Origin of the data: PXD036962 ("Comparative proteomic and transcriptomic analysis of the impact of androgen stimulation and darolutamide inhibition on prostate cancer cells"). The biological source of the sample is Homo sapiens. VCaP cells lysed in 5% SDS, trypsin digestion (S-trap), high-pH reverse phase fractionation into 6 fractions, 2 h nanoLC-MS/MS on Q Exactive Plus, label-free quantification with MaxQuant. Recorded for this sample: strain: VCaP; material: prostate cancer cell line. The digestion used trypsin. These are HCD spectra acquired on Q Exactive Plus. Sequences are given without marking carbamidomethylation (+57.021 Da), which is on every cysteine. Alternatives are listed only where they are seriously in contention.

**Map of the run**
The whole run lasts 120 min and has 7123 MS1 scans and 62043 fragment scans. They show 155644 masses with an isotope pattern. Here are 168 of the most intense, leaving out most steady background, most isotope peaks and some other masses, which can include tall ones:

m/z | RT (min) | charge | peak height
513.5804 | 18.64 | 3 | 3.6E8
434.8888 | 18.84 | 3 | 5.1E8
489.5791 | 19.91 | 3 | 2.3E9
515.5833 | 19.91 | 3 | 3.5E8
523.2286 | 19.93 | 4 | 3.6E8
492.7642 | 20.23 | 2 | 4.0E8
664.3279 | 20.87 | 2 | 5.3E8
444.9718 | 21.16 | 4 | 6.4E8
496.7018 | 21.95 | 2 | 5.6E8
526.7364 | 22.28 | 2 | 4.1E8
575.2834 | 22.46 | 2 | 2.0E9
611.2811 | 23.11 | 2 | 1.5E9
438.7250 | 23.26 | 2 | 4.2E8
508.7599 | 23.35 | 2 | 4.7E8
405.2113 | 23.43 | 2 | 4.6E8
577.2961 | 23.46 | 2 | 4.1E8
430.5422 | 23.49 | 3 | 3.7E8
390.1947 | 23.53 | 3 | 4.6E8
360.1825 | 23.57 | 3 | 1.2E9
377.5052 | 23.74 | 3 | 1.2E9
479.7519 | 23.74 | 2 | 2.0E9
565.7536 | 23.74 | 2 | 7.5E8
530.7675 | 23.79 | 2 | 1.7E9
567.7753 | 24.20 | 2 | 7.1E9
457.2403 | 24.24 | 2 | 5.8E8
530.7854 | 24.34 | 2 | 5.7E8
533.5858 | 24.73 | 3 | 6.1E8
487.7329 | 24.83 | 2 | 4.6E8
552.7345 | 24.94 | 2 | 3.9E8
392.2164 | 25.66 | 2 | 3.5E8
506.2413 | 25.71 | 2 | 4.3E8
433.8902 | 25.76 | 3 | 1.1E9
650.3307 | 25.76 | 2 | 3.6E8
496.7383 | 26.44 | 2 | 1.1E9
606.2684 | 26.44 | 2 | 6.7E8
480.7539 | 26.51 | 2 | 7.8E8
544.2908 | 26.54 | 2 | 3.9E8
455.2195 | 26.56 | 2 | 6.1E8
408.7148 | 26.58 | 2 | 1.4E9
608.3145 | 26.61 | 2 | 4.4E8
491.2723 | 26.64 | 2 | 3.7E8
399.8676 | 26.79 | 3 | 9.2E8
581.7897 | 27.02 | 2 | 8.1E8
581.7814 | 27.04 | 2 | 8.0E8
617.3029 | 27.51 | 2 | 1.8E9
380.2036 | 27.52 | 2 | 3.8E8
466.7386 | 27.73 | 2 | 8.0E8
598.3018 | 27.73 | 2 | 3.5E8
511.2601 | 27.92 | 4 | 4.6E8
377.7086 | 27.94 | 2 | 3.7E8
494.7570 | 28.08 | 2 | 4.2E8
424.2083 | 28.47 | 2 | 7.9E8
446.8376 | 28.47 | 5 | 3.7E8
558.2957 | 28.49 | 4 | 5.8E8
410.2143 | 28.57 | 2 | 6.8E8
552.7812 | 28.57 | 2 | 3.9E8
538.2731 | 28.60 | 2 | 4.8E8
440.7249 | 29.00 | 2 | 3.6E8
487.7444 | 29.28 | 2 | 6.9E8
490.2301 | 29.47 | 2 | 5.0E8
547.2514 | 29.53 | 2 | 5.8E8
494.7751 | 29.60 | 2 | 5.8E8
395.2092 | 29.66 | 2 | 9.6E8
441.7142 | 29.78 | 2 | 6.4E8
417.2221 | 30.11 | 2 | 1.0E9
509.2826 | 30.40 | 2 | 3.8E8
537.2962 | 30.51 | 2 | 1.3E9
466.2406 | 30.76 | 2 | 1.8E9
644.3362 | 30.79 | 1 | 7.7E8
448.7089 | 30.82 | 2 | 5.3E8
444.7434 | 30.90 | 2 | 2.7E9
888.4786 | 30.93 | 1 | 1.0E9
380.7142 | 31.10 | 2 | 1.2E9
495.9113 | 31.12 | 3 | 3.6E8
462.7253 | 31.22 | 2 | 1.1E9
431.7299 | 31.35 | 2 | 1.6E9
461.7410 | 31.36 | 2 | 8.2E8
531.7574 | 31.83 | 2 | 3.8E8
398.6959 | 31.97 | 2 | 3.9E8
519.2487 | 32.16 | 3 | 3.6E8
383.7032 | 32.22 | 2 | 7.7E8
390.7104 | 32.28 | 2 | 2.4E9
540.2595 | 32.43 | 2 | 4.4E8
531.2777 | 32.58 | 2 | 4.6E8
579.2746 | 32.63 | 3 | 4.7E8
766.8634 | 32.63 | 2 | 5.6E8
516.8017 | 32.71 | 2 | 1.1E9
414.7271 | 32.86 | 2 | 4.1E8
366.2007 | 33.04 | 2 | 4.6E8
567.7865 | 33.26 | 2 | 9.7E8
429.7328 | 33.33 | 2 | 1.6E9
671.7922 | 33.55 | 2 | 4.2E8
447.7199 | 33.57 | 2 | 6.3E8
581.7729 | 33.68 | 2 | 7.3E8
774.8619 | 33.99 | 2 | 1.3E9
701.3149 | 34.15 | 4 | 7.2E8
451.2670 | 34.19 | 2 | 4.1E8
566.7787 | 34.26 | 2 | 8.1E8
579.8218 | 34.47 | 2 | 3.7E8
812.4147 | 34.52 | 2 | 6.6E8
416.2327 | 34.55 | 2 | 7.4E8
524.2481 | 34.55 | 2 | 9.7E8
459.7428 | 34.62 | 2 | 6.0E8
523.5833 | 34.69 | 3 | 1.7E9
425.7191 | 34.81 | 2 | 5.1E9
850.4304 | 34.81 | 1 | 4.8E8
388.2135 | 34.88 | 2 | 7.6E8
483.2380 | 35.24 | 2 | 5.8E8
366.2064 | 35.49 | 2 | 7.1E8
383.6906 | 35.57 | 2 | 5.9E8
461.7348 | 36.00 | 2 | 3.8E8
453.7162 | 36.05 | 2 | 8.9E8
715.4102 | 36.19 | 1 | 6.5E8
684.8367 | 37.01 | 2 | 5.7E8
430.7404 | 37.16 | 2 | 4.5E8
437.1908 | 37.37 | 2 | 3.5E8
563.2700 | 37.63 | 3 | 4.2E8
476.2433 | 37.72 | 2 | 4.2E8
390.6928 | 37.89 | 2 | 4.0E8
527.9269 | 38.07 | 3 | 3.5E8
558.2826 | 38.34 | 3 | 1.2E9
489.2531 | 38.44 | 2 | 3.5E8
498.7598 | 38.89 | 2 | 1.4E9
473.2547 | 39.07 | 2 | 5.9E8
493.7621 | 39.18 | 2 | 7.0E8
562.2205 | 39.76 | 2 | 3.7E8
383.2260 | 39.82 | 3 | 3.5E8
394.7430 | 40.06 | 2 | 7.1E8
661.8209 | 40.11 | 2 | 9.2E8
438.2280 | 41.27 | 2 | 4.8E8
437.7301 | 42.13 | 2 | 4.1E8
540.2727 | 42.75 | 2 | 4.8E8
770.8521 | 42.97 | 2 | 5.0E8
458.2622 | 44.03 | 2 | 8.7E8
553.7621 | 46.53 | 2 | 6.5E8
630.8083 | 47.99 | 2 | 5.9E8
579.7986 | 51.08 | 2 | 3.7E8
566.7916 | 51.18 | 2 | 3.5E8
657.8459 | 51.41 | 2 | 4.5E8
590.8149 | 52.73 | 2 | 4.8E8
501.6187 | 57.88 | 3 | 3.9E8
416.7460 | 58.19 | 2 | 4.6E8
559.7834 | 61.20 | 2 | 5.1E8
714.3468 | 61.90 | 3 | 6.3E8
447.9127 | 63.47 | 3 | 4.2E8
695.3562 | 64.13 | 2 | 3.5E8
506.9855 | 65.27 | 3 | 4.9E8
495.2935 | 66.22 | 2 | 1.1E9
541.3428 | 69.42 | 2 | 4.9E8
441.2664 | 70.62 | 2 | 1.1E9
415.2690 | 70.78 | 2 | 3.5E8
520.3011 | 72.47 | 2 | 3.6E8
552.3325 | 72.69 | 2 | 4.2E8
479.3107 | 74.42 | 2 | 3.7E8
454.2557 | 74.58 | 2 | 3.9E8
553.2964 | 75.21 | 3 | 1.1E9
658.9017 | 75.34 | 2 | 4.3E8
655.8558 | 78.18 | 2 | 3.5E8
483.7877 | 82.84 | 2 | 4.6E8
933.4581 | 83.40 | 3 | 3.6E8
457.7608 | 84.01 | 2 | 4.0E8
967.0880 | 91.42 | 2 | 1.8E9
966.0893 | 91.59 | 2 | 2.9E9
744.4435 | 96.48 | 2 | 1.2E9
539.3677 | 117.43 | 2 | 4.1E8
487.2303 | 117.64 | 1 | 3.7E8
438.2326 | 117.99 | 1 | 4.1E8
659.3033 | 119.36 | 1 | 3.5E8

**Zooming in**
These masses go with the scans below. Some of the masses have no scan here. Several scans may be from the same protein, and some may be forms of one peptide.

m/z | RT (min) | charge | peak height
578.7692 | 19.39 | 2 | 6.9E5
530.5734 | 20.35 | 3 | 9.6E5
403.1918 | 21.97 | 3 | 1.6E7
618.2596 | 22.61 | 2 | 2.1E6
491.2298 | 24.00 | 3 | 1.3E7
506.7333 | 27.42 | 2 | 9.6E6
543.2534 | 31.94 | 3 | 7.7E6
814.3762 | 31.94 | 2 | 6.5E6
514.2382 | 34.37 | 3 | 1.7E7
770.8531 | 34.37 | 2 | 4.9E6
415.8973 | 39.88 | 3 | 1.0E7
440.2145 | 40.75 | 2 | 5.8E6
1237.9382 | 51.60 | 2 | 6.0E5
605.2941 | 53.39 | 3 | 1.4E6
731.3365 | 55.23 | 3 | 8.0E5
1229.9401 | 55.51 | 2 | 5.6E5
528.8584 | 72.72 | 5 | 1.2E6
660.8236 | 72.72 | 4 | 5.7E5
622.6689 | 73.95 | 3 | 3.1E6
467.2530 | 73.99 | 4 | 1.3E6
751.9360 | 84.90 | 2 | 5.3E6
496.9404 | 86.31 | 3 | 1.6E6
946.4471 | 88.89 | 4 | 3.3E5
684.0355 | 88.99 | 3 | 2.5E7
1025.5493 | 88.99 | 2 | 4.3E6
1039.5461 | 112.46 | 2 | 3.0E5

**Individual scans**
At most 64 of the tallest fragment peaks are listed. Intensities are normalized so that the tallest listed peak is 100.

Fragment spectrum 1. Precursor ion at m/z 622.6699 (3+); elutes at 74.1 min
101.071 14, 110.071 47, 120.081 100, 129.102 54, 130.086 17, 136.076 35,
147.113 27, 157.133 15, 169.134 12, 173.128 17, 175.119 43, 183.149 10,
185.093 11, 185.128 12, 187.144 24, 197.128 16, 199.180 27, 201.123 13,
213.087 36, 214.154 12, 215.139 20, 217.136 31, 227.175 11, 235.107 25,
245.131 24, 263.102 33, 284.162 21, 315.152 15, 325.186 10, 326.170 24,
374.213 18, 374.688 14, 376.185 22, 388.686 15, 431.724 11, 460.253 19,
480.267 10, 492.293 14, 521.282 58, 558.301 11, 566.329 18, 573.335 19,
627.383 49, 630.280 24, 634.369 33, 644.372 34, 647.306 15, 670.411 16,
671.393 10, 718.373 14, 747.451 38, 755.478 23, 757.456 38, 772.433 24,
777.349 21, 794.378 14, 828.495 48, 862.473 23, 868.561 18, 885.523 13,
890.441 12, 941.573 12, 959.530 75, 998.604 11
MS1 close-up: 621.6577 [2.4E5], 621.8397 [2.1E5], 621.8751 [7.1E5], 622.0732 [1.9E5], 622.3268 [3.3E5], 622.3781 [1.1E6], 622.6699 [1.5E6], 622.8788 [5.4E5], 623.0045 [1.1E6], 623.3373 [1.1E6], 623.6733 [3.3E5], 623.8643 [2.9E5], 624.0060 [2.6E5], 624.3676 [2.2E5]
Likeliest peptide: QIMHHFIPDLLFAQR
Posterior probability: 99%
Competing matches: -
Ion assignments: y1 (175.119); y3 (374.213); y4 (521.282); y5 (634.369); y6 (747.451); y7 (862.473); y8 (959.530); y8²⁺ (480.267); b5 (647.306); b6 (794.378); b5-NH3 (630.280); b5-H2O²⁺ (315.152); b6-NH3 (777.349); b6-H2O²⁺ (388.686); b7-NH3 (890.441); a1 (101.071); a2 (214.154); int(IPD) (326.170); int(LFAQ) (460.253); imm H (110.071); imm F (120.081)
Another precursor seems to contribute: DFLLKPELLR (2+), giving b2 (263.102); b3 (376.185); y5 (627.383); y6 (755.478); y7 (868.561)

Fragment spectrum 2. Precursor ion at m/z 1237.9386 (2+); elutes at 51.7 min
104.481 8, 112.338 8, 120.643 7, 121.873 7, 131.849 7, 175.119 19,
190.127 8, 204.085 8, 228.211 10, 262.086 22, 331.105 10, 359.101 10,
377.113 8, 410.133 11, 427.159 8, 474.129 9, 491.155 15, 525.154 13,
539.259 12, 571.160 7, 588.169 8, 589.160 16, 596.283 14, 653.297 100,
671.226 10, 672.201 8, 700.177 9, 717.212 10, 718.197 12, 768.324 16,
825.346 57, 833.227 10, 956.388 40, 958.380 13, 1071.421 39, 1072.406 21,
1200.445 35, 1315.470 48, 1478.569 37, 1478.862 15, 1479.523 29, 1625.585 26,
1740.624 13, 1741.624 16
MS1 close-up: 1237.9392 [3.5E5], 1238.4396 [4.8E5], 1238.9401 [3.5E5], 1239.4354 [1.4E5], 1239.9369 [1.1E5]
Likeliest peptide: GGM(ox)NDDEDFYDEDMGDGGGGSYR
Posterior probability: 99%
Competing matches: -
Ion assignments: y1 (175.119); y5 (539.259); y6 (596.283); y7 (653.297); y8 (768.324); y9 (825.346); y10 (956.388); y11 (1071.421); y12 (1200.445); y13 (1315.470); y14 (1478.569); y15 (1625.585); y16 (1740.624); b3 (262.086); b5 (491.155); b4-NH3 (359.101); b5-CH4SO (427.159); b5-NH3 (474.129); b6-H2O (588.169); b6-NH3 (589.160); b7-CH4SO (671.226); b7-H2O (717.212); b7-NH3 (718.197); b8-NH3 (833.227); int(M(ox)ND) (377.113); y16 M+1 (1741.624)

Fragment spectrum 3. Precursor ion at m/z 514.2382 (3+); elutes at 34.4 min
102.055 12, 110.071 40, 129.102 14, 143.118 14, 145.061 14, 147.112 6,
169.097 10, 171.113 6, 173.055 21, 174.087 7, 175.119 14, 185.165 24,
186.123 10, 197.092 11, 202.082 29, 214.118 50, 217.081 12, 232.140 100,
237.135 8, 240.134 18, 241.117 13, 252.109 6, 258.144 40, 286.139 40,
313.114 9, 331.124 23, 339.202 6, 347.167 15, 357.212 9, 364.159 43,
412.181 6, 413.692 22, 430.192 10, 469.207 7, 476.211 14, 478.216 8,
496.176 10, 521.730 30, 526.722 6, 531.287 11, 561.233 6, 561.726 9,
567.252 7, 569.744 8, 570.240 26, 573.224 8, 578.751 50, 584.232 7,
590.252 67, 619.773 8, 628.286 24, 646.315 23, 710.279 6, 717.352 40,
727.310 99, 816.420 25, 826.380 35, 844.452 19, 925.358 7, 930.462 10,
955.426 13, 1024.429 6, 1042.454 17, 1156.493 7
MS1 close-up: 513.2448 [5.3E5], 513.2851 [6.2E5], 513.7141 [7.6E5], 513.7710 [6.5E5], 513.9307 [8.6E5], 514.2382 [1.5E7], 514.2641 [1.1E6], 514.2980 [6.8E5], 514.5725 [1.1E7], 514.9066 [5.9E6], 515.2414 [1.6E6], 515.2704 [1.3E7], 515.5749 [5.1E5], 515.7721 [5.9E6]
Likeliest peptide: N(deam)GLVNSEVHNEDGR
Posterior probability: 95%
Competing matches: -
Ion assignments: y1 (175.119); y2 (232.140); y3 (347.167); y3²⁺ (174.087); y4 (476.211); y5 (590.252); y6 (727.310); y6²⁺ (364.159); y7 (826.380); y7²⁺ (413.692); y8 (955.426); y8²⁺ (478.216); y9 (1042.454); y9²⁺ (521.730); y10 (1156.493); y10²⁺ (578.751); y11²⁺ (628.286); b2 (173.055); b3 (286.139); y5-NH3 (573.224); y6-NH3 (710.279); y8-H2O²⁺ (469.207); y10-H2O²⁺ (569.744); y10-NH3²⁺ (570.240); y11-NH3²⁺ (619.773); a2 (145.061); a3 (258.144); int(GL-CO) (143.118); int(GL) (171.113); int(VN-CO) (186.123); int(NS) (202.082); int(VN) (214.118); int(SE) (217.081); int(VH) (237.135); int(HN) (252.109); int(NSE-H2O) (313.114); int(NSE) (331.124); int(VNSE) (430.192); int(HNED) (496.176); imm E (102.055); imm H (110.071)

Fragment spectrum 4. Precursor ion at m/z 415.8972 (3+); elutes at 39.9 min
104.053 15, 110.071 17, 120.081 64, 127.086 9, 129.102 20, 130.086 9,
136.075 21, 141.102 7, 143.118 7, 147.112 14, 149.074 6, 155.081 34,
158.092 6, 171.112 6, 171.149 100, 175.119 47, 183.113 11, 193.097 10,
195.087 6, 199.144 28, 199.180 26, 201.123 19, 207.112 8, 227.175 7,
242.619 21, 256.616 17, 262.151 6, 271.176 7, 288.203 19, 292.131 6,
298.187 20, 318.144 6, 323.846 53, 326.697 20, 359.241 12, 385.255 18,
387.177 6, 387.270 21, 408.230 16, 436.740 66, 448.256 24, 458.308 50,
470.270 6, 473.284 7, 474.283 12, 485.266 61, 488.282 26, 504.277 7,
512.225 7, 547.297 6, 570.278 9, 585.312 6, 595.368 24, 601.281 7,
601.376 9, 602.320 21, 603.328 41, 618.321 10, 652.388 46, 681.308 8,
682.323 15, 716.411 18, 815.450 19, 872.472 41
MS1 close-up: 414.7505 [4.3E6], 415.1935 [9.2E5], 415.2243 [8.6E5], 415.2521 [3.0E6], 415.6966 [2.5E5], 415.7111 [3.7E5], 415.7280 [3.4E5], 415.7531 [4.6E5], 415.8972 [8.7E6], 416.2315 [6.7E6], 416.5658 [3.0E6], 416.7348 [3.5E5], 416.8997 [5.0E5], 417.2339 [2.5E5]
Likeliest peptide: LYPGNQVLWR
Posterior probability: 90%
Competing matches: LYPGNQVWLR, 10%
Ion assignments, taking the likeliest candidate: y1 (175.119); y3 (474.283); y6 (815.450); y6²⁺ (408.230); y7 (872.472); y7²⁺ (436.740); y8²⁺ (485.266); y8³⁺ (323.846); y1-NH3 (158.092); int(YPG) (318.144); imm Y (136.075)

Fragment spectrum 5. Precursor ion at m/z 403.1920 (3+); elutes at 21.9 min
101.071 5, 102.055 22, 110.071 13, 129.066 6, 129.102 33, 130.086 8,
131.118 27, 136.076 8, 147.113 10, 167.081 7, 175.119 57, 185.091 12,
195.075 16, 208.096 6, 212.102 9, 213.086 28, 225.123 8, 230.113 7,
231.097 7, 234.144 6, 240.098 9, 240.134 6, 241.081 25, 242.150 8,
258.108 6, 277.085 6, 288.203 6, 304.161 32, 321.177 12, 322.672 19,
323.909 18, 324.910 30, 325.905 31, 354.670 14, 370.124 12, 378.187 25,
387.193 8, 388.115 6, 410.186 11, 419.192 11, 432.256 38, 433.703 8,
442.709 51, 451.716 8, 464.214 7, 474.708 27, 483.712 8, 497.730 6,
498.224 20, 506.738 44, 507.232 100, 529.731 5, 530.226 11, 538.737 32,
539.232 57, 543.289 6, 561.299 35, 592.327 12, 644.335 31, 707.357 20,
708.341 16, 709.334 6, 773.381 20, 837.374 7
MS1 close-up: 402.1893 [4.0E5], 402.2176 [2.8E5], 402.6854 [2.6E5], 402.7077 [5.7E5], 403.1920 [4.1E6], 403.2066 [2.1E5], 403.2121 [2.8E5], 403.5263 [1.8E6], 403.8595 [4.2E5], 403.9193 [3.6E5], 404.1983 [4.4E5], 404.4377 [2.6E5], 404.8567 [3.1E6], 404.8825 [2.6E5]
Likeliest peptide: IQEEM(ox)EKER
Posterior probability: 99%
Competing matches: -
Ion assignments: y1 (175.119); y2 (304.161); y3 (432.256); y4 (561.299); y5²⁺ (354.670); y6 (837.374); y6²⁺ (419.192); y7²⁺ (483.712); b2 (242.150); y4-H2O (543.289); y5-CH4SO (644.335); y5-CH4SO²⁺ (322.672); y6-CH4SO (773.381); y6-CH4SO²⁺ (387.193); y6-H2O²⁺ (410.186); y7-CH4SO²⁺ (451.716); y7-H2O²⁺ (474.708); y8-H2O²⁺ (538.737); y8-NH3²⁺ (539.232); b2-NH3 (225.123); imm Q (101.071); imm E (102.055)

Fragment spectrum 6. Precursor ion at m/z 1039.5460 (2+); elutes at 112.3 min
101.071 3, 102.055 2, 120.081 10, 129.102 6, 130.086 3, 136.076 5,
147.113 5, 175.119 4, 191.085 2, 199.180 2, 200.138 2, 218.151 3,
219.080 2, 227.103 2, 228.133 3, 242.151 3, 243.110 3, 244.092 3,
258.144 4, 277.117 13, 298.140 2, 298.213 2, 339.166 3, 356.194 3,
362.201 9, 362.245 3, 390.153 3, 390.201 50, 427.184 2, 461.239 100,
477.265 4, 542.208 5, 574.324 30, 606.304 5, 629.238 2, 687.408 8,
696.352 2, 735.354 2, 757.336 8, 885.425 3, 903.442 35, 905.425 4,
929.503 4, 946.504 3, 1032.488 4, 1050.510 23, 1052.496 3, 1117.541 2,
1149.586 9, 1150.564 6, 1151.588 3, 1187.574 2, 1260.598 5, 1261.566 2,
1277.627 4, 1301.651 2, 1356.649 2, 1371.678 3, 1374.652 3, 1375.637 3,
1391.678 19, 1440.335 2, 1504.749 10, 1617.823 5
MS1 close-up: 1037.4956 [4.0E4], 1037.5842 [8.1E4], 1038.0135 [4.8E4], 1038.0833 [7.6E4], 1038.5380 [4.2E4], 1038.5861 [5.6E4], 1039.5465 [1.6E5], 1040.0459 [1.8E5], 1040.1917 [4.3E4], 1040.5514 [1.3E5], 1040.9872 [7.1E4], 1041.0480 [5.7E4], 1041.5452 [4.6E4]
Likeliest peptide: (fo)-TFLALINQVFPAEEDSKK
Posterior probability: 90%
Competing matches: -
Ion assignments: y1 (147.113); y3 (362.245); y4 (477.265); y5 (606.304); y6 (735.354); y8 (903.442); y9 (1050.510); y10 (1149.586); y11 (1277.627); y12 (1391.678); y12²⁺ (696.352); y13 (1504.749); y14 (1617.823); b2 (277.117); b3 (390.201); b4 (461.239); b5 (574.324); b6 (687.408); b8 (929.503); y1-H2O (129.102); y1-NH3 (130.086); y8-H2O (885.425); y9-H2O (1032.488); y11-NH3 (1260.598); y12-NH3 (1374.652); a1 (102.055); a3 (362.201); int(IN-CO) (200.138); int(IN) (228.133); int(NQ) (243.110); int(PAE) (298.140); int(LAL) (298.213); int(INQ) (356.194); int(PAEE) (427.184); int(PAEED) (542.208); int(PAEEDS) (629.238); imm Q (101.071); imm F (120.081)

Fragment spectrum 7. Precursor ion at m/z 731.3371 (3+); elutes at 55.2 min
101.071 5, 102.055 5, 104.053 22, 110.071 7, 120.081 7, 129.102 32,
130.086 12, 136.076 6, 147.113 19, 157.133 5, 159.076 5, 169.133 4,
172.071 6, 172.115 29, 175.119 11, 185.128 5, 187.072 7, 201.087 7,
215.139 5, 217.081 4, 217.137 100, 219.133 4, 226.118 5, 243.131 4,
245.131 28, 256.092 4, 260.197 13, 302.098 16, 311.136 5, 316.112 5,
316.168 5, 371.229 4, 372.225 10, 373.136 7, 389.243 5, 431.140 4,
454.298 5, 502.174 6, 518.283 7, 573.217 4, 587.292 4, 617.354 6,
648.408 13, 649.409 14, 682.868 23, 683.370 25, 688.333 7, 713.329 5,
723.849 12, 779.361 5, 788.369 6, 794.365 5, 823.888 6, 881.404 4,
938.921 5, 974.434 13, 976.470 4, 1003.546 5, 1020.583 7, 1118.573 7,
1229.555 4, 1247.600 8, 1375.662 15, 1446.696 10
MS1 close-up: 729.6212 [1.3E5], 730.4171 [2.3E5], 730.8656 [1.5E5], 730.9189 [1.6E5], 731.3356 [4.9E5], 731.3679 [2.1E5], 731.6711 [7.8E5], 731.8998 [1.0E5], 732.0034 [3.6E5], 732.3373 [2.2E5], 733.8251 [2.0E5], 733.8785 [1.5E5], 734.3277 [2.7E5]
Likeliest peptide: MLADDAEAGAEDEKEVEELK
Posterior probability: 99%
Competing matches: -
Ion assignments: y1 (147.113); y2 (260.197); y3 (389.243); y4 (518.283); y5 (617.354); y9 (1118.573); y10 (1247.600); y12 (1375.662); y12²⁺ (688.333); y13 (1446.696); y13²⁺ (723.849); y14²⁺ (788.369); y15²⁺ (823.888); y16²⁺ (881.404); y17²⁺ (938.921); y18²⁺ (974.434); b2 (245.131); b3 (316.168); y1-H2O (129.102); y1-NH3 (130.086); y3-H2O (371.229); y14-H2O²⁺ (779.361); a2 (217.137); int(LA-CO) (157.133); int(AD-CO) (159.076); int(LA) (185.128); int(AD) (187.072); int(AE) (201.087); int(ADD) (302.098); int(DAE) (316.112); int(ADDA) (373.136); int(DDAE) (431.140); imm E (102.055); imm M (104.053)

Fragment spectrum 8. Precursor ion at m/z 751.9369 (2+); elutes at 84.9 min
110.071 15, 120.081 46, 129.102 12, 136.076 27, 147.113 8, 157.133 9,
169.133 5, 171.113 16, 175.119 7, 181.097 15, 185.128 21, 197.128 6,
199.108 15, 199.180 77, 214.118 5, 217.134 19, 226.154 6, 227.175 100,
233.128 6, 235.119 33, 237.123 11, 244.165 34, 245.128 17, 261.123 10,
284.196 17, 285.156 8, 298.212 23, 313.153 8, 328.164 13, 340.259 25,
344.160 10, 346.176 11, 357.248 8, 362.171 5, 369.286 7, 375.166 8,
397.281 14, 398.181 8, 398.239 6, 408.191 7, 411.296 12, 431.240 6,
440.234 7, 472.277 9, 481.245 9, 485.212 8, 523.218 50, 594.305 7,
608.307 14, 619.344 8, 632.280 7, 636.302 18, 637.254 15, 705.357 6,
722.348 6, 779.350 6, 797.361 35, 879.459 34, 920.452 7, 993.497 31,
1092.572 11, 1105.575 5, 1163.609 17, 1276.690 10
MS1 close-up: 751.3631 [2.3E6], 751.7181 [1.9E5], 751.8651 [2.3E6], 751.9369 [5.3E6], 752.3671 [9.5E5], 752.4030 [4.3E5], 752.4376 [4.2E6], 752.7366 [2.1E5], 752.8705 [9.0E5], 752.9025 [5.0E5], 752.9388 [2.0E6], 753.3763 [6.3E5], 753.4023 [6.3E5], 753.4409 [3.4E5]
Likeliest peptide: ILIAVNPYFDIPK
Posterior probability: 99%
Competing matches: -
Ion assignments: y1 (147.113); y2 (244.165); y3 (357.248); y4 (472.277); y5 (619.344); y7 (879.459); y7²⁺ (440.234); y8 (993.497); y9 (1092.572); y10 (1163.609); y11 (1276.690); b2 (227.175); b3 (340.259); b4 (411.296); y1-H2O (129.102); y2-H2O (226.154); a2 (199.180); int(IA-CO) (157.133); int(AV) (171.113); int(IA) (185.128); int(VN) (214.118); int(PY-CO) (233.128); int(PY) (261.123); int(IAV) (284.196); int(AVN) (285.156); int(LIA) (298.212); int(NPY) (375.166); int(LIAV) (397.281); int(IAVN) (398.239); int(PYF) (408.191); int(PYFD) (523.218); int(PYFDI) (636.302); imm F (120.081); imm Y (136.076)

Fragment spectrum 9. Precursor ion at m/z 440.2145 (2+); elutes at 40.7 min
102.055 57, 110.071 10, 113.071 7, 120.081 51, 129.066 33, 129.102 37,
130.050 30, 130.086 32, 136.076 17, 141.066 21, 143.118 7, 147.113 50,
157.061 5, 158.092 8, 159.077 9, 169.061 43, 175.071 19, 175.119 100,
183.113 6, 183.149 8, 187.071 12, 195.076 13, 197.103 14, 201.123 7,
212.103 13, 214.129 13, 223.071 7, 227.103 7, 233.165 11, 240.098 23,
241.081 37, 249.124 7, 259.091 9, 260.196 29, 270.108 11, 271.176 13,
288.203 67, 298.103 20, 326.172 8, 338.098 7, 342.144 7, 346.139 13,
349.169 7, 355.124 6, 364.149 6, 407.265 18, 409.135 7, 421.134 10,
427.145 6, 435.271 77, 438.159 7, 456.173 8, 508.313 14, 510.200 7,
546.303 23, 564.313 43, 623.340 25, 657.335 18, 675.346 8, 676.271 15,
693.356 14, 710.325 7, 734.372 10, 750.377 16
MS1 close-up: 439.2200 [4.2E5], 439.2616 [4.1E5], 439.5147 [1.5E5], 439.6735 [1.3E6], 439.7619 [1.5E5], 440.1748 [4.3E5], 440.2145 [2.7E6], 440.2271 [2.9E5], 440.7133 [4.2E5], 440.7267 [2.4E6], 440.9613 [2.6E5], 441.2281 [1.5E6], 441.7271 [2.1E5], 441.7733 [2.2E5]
Likeliest peptide: EGEEFIR
Posterior probability: 99%
Competing matches: -
Ion assignments: y1 (175.119); y2 (288.203); y3 (435.271); y4 (564.313); y5 (693.356); y6 (750.377); b2 (187.071); y1-NH3 (158.092); y2-NH3 (271.176); y4-H2O (546.303); y5-H2O (675.346); b2-H2O (169.061); b3-H2O (298.103); b4-H2O (427.145); a1 (102.055); a2 (159.077); int(EE-H2O) (241.081); int(EE) (259.091); imm F (120.081)

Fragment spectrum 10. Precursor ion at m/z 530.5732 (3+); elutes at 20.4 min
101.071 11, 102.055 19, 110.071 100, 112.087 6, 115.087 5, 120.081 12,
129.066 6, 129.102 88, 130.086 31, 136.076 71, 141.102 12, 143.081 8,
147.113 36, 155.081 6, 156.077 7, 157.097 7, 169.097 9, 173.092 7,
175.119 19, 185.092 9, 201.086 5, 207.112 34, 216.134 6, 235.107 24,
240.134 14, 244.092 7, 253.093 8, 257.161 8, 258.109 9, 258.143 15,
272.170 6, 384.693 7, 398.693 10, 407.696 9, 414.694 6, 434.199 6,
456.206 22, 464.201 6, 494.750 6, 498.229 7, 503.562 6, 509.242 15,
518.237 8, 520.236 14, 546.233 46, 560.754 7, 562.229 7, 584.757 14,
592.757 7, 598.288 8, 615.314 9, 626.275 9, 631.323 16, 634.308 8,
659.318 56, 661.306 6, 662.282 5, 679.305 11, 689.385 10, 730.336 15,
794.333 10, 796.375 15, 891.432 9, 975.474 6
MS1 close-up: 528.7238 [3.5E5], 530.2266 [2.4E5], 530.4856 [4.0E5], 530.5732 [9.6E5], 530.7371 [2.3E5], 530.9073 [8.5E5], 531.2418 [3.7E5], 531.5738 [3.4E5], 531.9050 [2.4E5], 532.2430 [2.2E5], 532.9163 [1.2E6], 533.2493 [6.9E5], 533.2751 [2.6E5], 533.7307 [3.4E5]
Likeliest peptide: RMEELHN(deam)QEM(ox)QK
Posterior probability: 99%
Competing matches: -
Ion assignments: y1 (147.113); y5 (679.305); y6 (794.333); b4 (546.233); b5 (659.318); b6 (796.375); b6²⁺ (398.693); b7²⁺ (456.206); b8²⁺ (520.236); b9²⁺ (584.757); y1-H2O (129.102); y1-NH3 (130.086); y2-H2O (257.161); y2-NH3 (258.143); y5-NH3 (662.282); y6-CH4SO (730.336); a4 (518.237); a5 (631.323); prec-CH4SO³⁺ (509.242); imm Q (101.071); imm E (102.055); imm H (110.071); imm R-NH3 (112.087)

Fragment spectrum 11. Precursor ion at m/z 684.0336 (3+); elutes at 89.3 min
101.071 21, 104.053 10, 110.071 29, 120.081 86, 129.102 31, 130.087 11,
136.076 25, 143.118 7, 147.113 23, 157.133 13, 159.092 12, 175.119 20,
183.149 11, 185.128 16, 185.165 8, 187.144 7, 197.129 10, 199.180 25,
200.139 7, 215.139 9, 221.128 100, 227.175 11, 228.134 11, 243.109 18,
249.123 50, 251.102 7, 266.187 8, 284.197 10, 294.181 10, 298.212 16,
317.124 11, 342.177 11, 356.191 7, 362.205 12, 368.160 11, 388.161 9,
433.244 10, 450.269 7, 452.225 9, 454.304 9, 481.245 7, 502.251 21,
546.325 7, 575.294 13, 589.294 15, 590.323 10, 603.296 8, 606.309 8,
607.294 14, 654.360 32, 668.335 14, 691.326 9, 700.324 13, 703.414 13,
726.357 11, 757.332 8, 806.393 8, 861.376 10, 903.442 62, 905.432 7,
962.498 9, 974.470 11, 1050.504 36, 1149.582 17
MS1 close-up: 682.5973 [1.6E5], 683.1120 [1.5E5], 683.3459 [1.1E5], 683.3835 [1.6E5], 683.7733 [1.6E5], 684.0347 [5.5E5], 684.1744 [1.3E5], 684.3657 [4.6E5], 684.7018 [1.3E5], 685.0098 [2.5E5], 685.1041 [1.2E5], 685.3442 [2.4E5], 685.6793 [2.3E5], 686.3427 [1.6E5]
Relative to scan 6, the neutral mass is about 28.00 Da lighter. The peaks in common include that scan's y1, y5, y8, y9 and y10. Moved by the same mass: scan 6's b2 to 249.123, b3 to 362.205, b4 to 433.244, b5 to 546.325.
Likeliest peptide: TFLALINQVFPAEEDSKK
Posterior probability: 99%
Competing matches: -
Ion assignments: y1 (147.113); y5 (606.309); y7 (806.393); y8 (903.442); y8²⁺ (452.225); y9 (1050.504); y10 (1149.582); y10²⁺ (575.294); b2 (249.123); b3 (362.205); b4 (433.244); b5 (546.325); y1-H2O (129.102); y1-NH3 (130.087); a2 (221.128); int(LA-CO) (157.133); int(LA) (185.128); int(LI-CO) (199.180); int(IN-CO) (200.139); int(LI) (227.175); int(IN) (228.134); int(NQ) (243.109); int(LAL) (298.212); int(NQV) (342.177); int(INQ) (356.191); imm Q (101.071); imm F (120.081)

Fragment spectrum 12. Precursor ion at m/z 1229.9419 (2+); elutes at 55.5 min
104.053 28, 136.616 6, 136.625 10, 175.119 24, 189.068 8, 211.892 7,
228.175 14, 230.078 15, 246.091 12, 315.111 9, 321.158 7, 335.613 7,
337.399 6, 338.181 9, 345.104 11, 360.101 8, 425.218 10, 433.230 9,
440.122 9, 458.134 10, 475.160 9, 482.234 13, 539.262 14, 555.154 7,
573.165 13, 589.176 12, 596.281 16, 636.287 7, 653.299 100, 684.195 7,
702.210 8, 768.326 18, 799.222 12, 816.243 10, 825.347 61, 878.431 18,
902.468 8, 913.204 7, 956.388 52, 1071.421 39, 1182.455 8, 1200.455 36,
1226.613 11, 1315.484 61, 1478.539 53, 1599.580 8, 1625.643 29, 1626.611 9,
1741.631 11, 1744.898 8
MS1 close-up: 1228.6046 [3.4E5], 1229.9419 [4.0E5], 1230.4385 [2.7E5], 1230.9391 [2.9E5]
Relative to scan 2, the neutral mass is about 15.99 Da lighter. Shared peaks include scan 2's y7, y8, y9, y10, y11, y12, y13 and y14. Moved by the same mass: scan 2's b3 to 246.091, b5 to 475.160.
Likeliest peptide: GGMNDDEDFYDEDMGDGGGGSYR
Posterior probability: 99%
Competing matches: -
Ion assignments: y1 (175.119); y2 (338.181); y3 (425.218); y4 (482.234); y5 (539.262); y6 (596.281); y7 (653.299); y8 (768.326); y9 (825.347); y10 (956.388); y11 (1071.421); y12 (1200.455); y13 (1315.484); y14 (1478.539); y15 (1625.643); b3 (246.091); b5 (475.160); y2-NH3 (321.158); y12-H2O (1182.455); b5-NH3 (458.134); b6-NH3 (573.165); b7-NH3 (702.210); b8-H2O (816.243); int(GM) (189.068); int(ND) (230.078); int(NDD) (345.104); int(DDE) (360.101); imm M (104.053)

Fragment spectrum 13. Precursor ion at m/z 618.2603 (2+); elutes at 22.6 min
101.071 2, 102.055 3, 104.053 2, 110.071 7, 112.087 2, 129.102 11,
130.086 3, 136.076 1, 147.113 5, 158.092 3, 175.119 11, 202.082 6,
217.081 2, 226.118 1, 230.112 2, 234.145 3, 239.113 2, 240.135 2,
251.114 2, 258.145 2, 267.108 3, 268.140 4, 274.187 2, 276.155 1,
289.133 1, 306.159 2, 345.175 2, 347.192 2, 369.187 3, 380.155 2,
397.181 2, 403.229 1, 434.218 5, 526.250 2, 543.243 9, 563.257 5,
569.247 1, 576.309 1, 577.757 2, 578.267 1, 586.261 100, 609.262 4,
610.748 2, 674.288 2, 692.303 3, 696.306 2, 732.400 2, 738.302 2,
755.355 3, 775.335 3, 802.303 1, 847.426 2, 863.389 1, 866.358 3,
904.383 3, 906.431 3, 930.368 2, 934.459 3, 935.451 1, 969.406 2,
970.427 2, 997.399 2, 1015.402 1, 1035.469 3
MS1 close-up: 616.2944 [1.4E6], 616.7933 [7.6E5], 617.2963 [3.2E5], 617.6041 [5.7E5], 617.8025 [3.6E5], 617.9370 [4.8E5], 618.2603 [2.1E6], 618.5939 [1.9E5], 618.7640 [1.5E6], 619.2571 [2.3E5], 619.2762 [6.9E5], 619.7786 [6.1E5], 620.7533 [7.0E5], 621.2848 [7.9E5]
Likeliest peptide: (pyro)-QREM(ox)EEQMR
Posterior probability: 99%
Competing matches: -
Ion assignments: y1 (175.119); y2 (306.159); y3 (434.218); y4 (563.257); y5 (692.303); b2 (268.140); b3 (397.181); b6 (802.303); b7 (930.368); y1-NH3 (158.092); y2-NH3 (289.133); y5-H2O (674.288); y6-CH4SO (775.335); y7-CH4SO (904.383); b2-NH3 (251.114); b3-NH3 (380.155); b5-CH4SO (609.262); b6-CH4SO (738.302); b7-CH4SO (866.358); b8-CH4SO (997.399); a3 (369.187); prec-CH4SO²⁺ (586.261); imm Q (101.071); imm E (102.055); imm M (104.053); imm R-NH3 (112.087)

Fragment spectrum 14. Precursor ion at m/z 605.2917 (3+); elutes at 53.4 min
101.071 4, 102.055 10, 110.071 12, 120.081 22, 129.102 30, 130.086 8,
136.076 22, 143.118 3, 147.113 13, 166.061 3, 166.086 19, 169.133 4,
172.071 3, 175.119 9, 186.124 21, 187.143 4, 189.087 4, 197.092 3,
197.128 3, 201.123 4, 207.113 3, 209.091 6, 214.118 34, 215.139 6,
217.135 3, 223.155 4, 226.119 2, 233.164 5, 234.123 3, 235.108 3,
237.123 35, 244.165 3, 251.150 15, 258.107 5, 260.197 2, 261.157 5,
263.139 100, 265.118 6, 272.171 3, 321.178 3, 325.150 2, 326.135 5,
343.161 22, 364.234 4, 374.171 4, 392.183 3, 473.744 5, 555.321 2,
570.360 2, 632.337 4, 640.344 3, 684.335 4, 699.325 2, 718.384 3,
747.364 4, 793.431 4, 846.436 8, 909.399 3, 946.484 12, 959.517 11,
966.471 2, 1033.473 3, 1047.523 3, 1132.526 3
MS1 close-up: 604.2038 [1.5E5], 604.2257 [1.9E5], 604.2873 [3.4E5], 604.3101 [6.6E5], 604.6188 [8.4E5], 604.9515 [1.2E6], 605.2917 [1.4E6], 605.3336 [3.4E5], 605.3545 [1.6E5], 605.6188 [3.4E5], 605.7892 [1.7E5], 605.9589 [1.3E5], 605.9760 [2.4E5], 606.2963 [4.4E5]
Likeliest peptide: HLQQ(deam)GSESPMMIGELR
Posterior probability: 15%
Competing matches: HLQ(deam)QGSESPMMIGELR, 15%
Ion assignments, taking the likeliest candidate: y1 (175.119); y6 (718.384); y8 (946.484); y8²⁺ (473.744); b2 (251.150); b13²⁺ (699.325); a2 (223.155); imm Q (101.071); imm E (102.055); imm H (110.071)

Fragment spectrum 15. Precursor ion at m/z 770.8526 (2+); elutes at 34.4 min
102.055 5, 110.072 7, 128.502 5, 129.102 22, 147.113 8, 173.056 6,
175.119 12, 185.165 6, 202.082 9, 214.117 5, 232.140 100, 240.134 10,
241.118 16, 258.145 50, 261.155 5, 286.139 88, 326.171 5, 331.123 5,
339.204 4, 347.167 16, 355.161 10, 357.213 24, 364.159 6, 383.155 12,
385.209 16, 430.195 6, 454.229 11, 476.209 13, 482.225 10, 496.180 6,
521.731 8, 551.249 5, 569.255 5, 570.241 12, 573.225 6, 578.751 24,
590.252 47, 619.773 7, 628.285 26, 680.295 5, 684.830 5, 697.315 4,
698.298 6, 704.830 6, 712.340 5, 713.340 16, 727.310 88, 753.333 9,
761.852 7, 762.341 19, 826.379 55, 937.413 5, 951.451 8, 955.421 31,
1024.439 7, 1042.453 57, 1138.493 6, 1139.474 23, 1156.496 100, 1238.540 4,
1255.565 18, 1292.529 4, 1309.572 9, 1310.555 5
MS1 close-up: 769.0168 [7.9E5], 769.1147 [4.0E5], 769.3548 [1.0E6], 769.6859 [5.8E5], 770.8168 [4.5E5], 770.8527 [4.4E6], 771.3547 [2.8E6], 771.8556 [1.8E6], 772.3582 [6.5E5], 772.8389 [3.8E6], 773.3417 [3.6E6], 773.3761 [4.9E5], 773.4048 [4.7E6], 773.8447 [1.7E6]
The same neutral mass as scan 3, at another charge and at about the same time. The peaks in common include that scan's y6, y7, y8, y9, y9²⁺, y10, y10²⁺ and y11²⁺.
Likeliest peptide: N(deam)GLVNSEVHNEDGR
Posterior probability: 99%
Competing matches: -
Ion assignments: y1 (175.119); y2 (232.140); y3 (347.167); y4 (476.209); y5 (590.252); y6 (727.310); y7 (826.379); y8 (955.421); y9 (1042.453); y9²⁺ (521.731); y10 (1156.496); y10²⁺ (578.751); y11 (1255.565); y11²⁺ (628.285); y12²⁺ (684.830); y13²⁺ (713.340); b2 (173.056); b3 (286.139); b4 (385.209); b9 (951.451); b12 (1309.572); y5-NH3 (573.225); y8-H2O (937.413); y9-H2O (1024.439); y10-H2O (1138.493); y10-NH3 (1139.474); y10-NH3²⁺ (570.241); y11-NH3 (1238.540); y11-NH3²⁺ (619.773); y13-NH3²⁺ (704.830); b5-NH3 (482.225); b6-NH3 (569.255); b7-H2O (697.315); b7-NH3 (698.298); b12-NH3 (1292.529); a3 (258.145); a4 (357.213); prec-H2O²⁺ (761.852); prec-NH3²⁺ (762.341); int(NS) (202.082); int(VN) (214.117); int(NSE) (331.123); int(VNSE) (430.195); int(HNED) (496.180); imm E (102.055); imm H (110.072)

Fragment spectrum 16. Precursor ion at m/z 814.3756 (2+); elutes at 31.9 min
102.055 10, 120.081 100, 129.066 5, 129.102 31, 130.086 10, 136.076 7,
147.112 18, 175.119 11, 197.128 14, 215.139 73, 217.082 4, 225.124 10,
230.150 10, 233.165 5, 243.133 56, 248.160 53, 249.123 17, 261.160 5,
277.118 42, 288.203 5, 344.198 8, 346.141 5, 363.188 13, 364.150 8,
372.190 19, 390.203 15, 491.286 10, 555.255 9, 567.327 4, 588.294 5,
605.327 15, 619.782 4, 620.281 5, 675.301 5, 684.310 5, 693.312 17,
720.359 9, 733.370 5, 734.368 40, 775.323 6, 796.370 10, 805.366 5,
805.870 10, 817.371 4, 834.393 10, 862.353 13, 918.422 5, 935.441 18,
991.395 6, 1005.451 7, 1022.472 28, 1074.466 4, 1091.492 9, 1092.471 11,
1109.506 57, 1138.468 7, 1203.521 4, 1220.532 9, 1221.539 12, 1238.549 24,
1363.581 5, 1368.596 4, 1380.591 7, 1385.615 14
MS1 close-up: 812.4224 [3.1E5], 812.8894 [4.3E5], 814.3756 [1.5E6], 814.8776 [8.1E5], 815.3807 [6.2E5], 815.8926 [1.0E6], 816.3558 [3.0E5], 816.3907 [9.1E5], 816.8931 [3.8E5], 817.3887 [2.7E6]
Likeliest peptide: ELFESSTNN(deam)NKDTK
Posterior probability: 95%
Competing matches: -
Ion assignments: y1 (147.112); y2 (248.160); y3 (363.188); y4 (491.286); y5 (605.327); y6 (720.359); y7 (834.393); y8 (935.441); y9 (1022.472); y10 (1109.506); y10²⁺ (555.255); y11 (1238.549); y11²⁺ (619.782); y12 (1385.615); b2 (243.133); b3 (390.203); b6 (693.312); b12 (1380.591); y1-H2O (129.102); y1-NH3 (130.086); y2-H2O (230.150); y5-NH3 (588.294); y7-NH3 (817.371); y8-NH3 (918.422); y9-NH3 (1005.451); y10-H2O (1091.492); y10-NH3 (1092.471); y11-H2O (1220.532); y11-NH3 (1221.539); y12-NH3 (1368.596); y12-H2O²⁺ (684.310); b2-H2O (225.124); b3-H2O (372.190); b6-H2O (675.301); b12-NH3 (1363.581); a1 (102.055); a2 (215.139); prec-H2O²⁺ (805.366); prec-NH3²⁺ (805.870); int(ES) (217.082); int(LF-CO) (233.165); int(FE-CO) (249.123); int(LF) (261.160); int(FE) (277.118); int(FES-H2O) (346.141); int(FES) (364.150); imm F (120.081); y11²⁺ M+1 (620.281)

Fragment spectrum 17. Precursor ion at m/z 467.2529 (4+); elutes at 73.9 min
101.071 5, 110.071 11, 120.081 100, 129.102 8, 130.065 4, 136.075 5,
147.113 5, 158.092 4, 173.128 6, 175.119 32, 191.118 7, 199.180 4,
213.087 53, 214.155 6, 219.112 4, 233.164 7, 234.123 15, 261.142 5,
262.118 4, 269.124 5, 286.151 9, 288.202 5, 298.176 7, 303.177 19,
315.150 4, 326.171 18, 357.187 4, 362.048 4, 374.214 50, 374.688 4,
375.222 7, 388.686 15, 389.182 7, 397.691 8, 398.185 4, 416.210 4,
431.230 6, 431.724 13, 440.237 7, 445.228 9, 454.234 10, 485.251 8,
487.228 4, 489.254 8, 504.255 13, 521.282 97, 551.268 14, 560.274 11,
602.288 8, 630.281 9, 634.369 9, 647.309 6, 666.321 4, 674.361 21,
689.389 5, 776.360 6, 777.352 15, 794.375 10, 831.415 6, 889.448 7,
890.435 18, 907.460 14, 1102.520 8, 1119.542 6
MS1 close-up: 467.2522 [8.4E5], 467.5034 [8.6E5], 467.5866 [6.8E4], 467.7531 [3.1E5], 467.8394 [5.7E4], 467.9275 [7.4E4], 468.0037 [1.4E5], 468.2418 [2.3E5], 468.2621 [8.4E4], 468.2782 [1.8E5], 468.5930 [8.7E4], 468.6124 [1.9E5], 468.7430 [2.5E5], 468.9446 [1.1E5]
Same neutral mass as scan 1, at another charge and at about the same time. The peaks in common include that scan's b5, b6, y1, y3, y4 and y5.
Likeliest peptide: QIMHHFIPDLLFAQR
Posterior probability: 99%
Competing matches: -
Ion assignments: y1 (175.119); y2 (303.177); y3 (374.214); y4 (521.282); y4²⁺ (261.142); y5 (634.369); b5 (647.309); b6 (794.375); b6²⁺ (397.691); b7 (907.460); b7²⁺ (454.234); b9 (1119.542); b9²⁺ (560.274); y1-NH3 (158.092); y2-NH3 (286.151); y3-NH3 (357.187); y4-NH3 (504.255); b5-NH3 (630.281); b5-H2O²⁺ (315.150); b6-H2O (776.360); b6-NH3 (777.352); b6-H2O²⁺ (388.686); b6-NH3²⁺ (389.182); b7-H2O (889.448); b7-NH3 (890.435); b7-H2O²⁺ (445.228); b9-NH3 (1102.520); b9-H2O²⁺ (551.268); a1 (101.071); a2 (214.155); int(FA-CO) (191.118); int(PD) (213.087); int(FA) (219.112); int(IPD) (326.171); imm H (110.071); imm F (120.081)

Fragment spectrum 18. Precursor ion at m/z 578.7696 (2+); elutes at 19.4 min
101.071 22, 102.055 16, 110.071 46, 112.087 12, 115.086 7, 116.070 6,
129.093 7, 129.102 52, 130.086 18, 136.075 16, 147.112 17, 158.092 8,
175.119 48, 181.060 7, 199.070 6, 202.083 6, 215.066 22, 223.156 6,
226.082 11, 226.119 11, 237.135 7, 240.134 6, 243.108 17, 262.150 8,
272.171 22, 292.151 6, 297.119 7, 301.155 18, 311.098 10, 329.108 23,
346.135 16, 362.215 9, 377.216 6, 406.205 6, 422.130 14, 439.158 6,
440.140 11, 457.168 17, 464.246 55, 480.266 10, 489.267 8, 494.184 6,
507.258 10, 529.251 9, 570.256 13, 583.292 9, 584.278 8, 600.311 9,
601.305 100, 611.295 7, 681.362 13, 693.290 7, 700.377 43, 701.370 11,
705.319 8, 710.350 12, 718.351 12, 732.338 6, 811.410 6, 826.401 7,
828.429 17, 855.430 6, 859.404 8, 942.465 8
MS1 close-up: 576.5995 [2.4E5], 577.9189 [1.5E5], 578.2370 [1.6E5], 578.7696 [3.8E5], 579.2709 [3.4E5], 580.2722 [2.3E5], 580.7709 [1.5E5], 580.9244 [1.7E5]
Likeliest peptide: (fo)-DANQVHSTTR
Posterior probability: 85%
Competing matches: -
Ion assignments: y1 (175.119); y3 (377.216); y4 (464.246); y5 (601.305); y5²⁺ (301.155); y6 (700.377); y7 (828.429); y8 (942.465); y9²⁺ (507.258); b2 (215.066); b3 (329.108); b4 (457.168); b6 (693.290); y1-NH3 (158.092); y5-H2O (583.292); y5-NH3 (584.278); y5-H2O²⁺ (292.151); y7-NH3 (811.410); y7-NH3²⁺ (406.205); b3-H2O (311.098); b4-H2O (439.158); b4-NH3 (440.140); prec-NH3²⁺ (570.256); int(VH) (237.135); int(NQ) (243.108); imm Q (101.071); imm H (110.071); imm R-NH3 (112.087)

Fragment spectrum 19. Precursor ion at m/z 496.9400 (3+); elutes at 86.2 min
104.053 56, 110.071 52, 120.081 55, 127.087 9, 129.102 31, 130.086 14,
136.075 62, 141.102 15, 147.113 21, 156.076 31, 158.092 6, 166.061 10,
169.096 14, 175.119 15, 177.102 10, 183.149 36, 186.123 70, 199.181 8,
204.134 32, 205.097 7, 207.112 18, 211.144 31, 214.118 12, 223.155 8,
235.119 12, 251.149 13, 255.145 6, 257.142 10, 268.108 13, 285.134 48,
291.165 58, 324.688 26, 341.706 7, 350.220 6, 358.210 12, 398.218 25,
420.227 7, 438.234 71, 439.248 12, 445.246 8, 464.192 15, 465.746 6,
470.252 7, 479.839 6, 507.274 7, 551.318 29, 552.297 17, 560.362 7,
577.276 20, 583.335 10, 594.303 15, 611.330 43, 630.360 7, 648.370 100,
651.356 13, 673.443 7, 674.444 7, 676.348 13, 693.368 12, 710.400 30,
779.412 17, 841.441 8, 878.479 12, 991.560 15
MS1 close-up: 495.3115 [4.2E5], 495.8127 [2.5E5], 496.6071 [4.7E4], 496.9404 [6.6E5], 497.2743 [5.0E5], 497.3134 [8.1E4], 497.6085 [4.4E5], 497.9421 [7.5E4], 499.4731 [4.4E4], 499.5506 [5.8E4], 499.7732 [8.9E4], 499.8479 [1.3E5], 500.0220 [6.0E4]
Likeliest peptide: NVFHLVMPLFSGK
Posterior probability: 99%
Competing matches: -
Ion assignments: y1 (147.113); y2 (204.134); y3 (291.165); y4 (438.234); y5 (551.318); y6 (648.370); y6²⁺ (324.688); y7 (779.412); y8 (878.479); y9 (991.560); b2 (214.118); b5 (611.330); b6 (710.400); b7 (841.441); y1-H2O (129.102); y1-NH3 (130.086); y4-H2O (420.227); y6-H2O (630.360); b5-NH3 (594.303); b6-NH3 (693.368); a2 (186.123); a5 (583.335); int(PL-CO) (183.149); int(PL) (211.144); int(HL-CO) (223.155); int(HL) (251.149); int(FH) (285.134); int(HLV) (350.220); int(PLF) (358.210); int(FHL) (398.218); int(PLFS) (445.246); imm M (104.053); imm H (110.071); imm F (120.081)

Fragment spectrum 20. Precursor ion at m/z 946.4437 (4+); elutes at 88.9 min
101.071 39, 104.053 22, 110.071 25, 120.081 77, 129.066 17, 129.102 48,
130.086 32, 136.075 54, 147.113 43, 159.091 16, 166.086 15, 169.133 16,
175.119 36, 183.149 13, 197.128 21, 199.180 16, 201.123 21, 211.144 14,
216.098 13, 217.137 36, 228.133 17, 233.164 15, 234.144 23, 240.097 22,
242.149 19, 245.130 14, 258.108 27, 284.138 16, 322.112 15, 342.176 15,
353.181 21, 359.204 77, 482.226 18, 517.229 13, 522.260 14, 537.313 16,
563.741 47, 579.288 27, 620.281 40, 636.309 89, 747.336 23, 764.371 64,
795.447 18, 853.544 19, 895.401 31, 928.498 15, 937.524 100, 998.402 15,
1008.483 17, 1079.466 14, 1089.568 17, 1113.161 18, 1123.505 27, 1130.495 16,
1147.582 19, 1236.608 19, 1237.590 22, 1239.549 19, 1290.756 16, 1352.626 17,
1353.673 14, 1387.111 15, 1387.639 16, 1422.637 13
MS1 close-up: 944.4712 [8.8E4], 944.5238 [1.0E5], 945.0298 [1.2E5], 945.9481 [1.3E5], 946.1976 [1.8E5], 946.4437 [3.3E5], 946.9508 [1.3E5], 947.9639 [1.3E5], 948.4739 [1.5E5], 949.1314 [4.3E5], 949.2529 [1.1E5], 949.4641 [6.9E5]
Likeliest peptide: MTSHHFEGAQILSQLQCSGM(ox)VSVLDLMQGGYPSR with an M+2 precursor
Posterior probability: 70%
Competing matches: MTSHHFEGAQILSQLQ(deam)CSGM(ox)VSVLDLMQGGYPSR with an M+1 precursor, 10%; MTSHHFEGAQILSQ(deam)LQCSGM(ox)VSVLDLMQGGYPSR with an M+1 precursor, 10%
Ion assignments, taking the likeliest candidate: y1 (175.119); y3 (359.204); y4 (522.260); y5 (579.288); y6 (636.309); y7 (764.371); y8 (895.401); y9 (1008.483); y10 (1123.505); y11 (1236.608); b9 (998.402); b10²⁺ (563.741); b11 (1239.549); b11²⁺ (620.281); b12 (1352.626); b20²⁺ (1130.495); y3-NH3 (342.176); y7-NH3 (747.336); b13-NH3 (1422.637); int(GA) (129.066); int(LS) (201.123); int(SQ) (216.098); int(LM-CO) (217.137); int(EGA-H2O) (240.097); int(QI) (242.149); int(LM) (245.130); int(EGA) (258.108); imm Q (101.071); imm M (104.053); imm H (110.071); imm F (120.081); imm Y (136.075)

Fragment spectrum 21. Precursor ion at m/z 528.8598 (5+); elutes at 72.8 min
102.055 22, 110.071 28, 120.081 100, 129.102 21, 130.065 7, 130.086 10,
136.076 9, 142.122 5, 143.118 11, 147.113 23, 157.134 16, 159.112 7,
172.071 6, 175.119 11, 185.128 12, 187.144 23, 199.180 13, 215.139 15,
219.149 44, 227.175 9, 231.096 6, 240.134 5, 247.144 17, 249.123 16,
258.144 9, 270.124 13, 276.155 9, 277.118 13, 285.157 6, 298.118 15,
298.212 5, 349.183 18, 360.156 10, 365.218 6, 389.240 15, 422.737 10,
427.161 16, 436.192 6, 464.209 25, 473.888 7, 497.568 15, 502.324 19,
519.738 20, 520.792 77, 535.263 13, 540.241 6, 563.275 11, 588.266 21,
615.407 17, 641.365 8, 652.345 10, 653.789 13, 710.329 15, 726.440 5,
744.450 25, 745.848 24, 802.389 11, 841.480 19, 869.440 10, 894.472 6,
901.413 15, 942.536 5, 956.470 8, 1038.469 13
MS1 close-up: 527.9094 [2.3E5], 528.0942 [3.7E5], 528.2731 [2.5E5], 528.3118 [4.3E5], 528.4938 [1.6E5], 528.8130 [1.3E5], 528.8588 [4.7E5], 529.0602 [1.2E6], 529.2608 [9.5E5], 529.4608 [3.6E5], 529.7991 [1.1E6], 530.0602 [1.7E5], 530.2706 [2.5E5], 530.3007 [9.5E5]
Likeliest peptide: FVFETENGLLALMHHSNHVDSSR
Posterior probability: 99%
Competing matches: -
Ion assignments: y1 (175.119); y3 (349.183); y4 (464.209); y5 (563.275); y8 (901.413); y9 (1038.469); y9²⁺ (519.738); y10²⁺ (588.266); y11²⁺ (653.789); y11³⁺ (436.192); y12²⁺ (710.329); y12³⁺ (473.888); y13²⁺ (745.848); y13³⁺ (497.568); y14²⁺ (802.389); y14³⁺ (535.263); b2 (247.144); a2 (219.149); int(LA-CO) (157.134); int(NG) (172.071); int(LA) (185.128); int(LL-CO) (199.180); int(LL) (227.175); int(ET) (231.096); int(FE-CO) (249.123); int(FE) (277.118); int(NGL) (285.157); int(LLA) (298.212); imm E (102.055); imm H (110.071); imm F (120.081)

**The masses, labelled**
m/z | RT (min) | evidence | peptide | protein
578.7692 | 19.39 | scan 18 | (fo)-DANQVHSTTR | IRF2BP2
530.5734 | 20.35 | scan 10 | RMEELHN(deam)QEM(ox)QK | SFPQ
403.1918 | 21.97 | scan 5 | IQEEM(ox)EKER | MYO6
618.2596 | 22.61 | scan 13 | (pyro)-QREM(ox)EEQMR | SFPQ
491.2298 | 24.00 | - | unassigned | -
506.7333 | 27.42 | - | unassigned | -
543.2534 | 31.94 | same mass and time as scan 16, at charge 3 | ELFESSTNN(deam)NKDTK | MYO6
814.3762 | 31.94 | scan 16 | ELFESSTNN(deam)NKDTK | MYO6
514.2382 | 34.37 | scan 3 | N(deam)GLVNSEVHNEDGR | TMEM106B
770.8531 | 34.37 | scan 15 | N(deam)GLVNSEVHNEDGR | TMEM106B
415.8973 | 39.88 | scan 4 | LYPGNQVLWR | NRDE2
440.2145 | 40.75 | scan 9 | EGEEFIR | NRDE2
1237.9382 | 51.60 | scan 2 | GGM(ox)NDDEDFYDEDMGDGGGGSYR | ZC3H4
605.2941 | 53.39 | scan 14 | HLQQ(deam)GSESPMMIGELR (only a guess) | USP24, if the peptide is right
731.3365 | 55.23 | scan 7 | MLADDAEAGAEDEKEVEELK | ZC3H4
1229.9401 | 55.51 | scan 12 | GGMNDDEDFYDEDMGDGGGGSYR | ZC3H4
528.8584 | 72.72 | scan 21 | FVFETENGLLALMHHSNHVDSSR | USP24
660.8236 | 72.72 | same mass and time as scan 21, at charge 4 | FVFETENGLLALMHHSNHVDSSR | USP24
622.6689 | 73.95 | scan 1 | QIMHHFIPDLLFAQR | SIN3A
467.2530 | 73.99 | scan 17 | QIMHHFIPDLLFAQR | SIN3A
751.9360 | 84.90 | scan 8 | ILIAVNPYFDIPK | MYO6
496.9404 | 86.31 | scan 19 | NVFHLVMPLFSGK | NRDE2
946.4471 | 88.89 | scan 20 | MTSHHFEGAQILSQLQCSGM(ox)VSVLDLMQGGYPSR with an M+2 precursor (uncertain) | MYO6
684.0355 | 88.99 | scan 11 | TFLALINQVFPAEEDSKK | MYO6
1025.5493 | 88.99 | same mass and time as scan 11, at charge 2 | TFLALINQVFPAEEDSKK | MYO6
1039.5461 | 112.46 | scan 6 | (fo)-TFLALINQVFPAEEDSKK | MYO6

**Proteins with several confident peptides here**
- Scans 2, 7 and 12: 2 peptides of Zinc finger CCCH domain-containing protein 4 (ZC3H4, Q9UPT8). These scans cover residues 355-377 and 481-500 of its 1303 residues.
- Scans 4, 9 and 19: 3 peptides of Nuclear exosome regulator NRDE2 (NRDE2, Q9H7Z3). These scans cover residues 708-727 and 993-1002 of its 1164 residues.
- Scans 5, 6, 8, 11, 16 and 20: 5 peptides of Unconventional myosin-VI (MYO6, Q9UM54). These scans cover residues 40-57, 93-105, 619-632, 675-708 and 929-937 of its 1294 residues.
- Scans 10 and 13: 2 peptides of Splicing factor, proline- and glutamine-rich (SFPQ, P23246). These scans cover residues 548-559 and 582-590 of its 707 residues.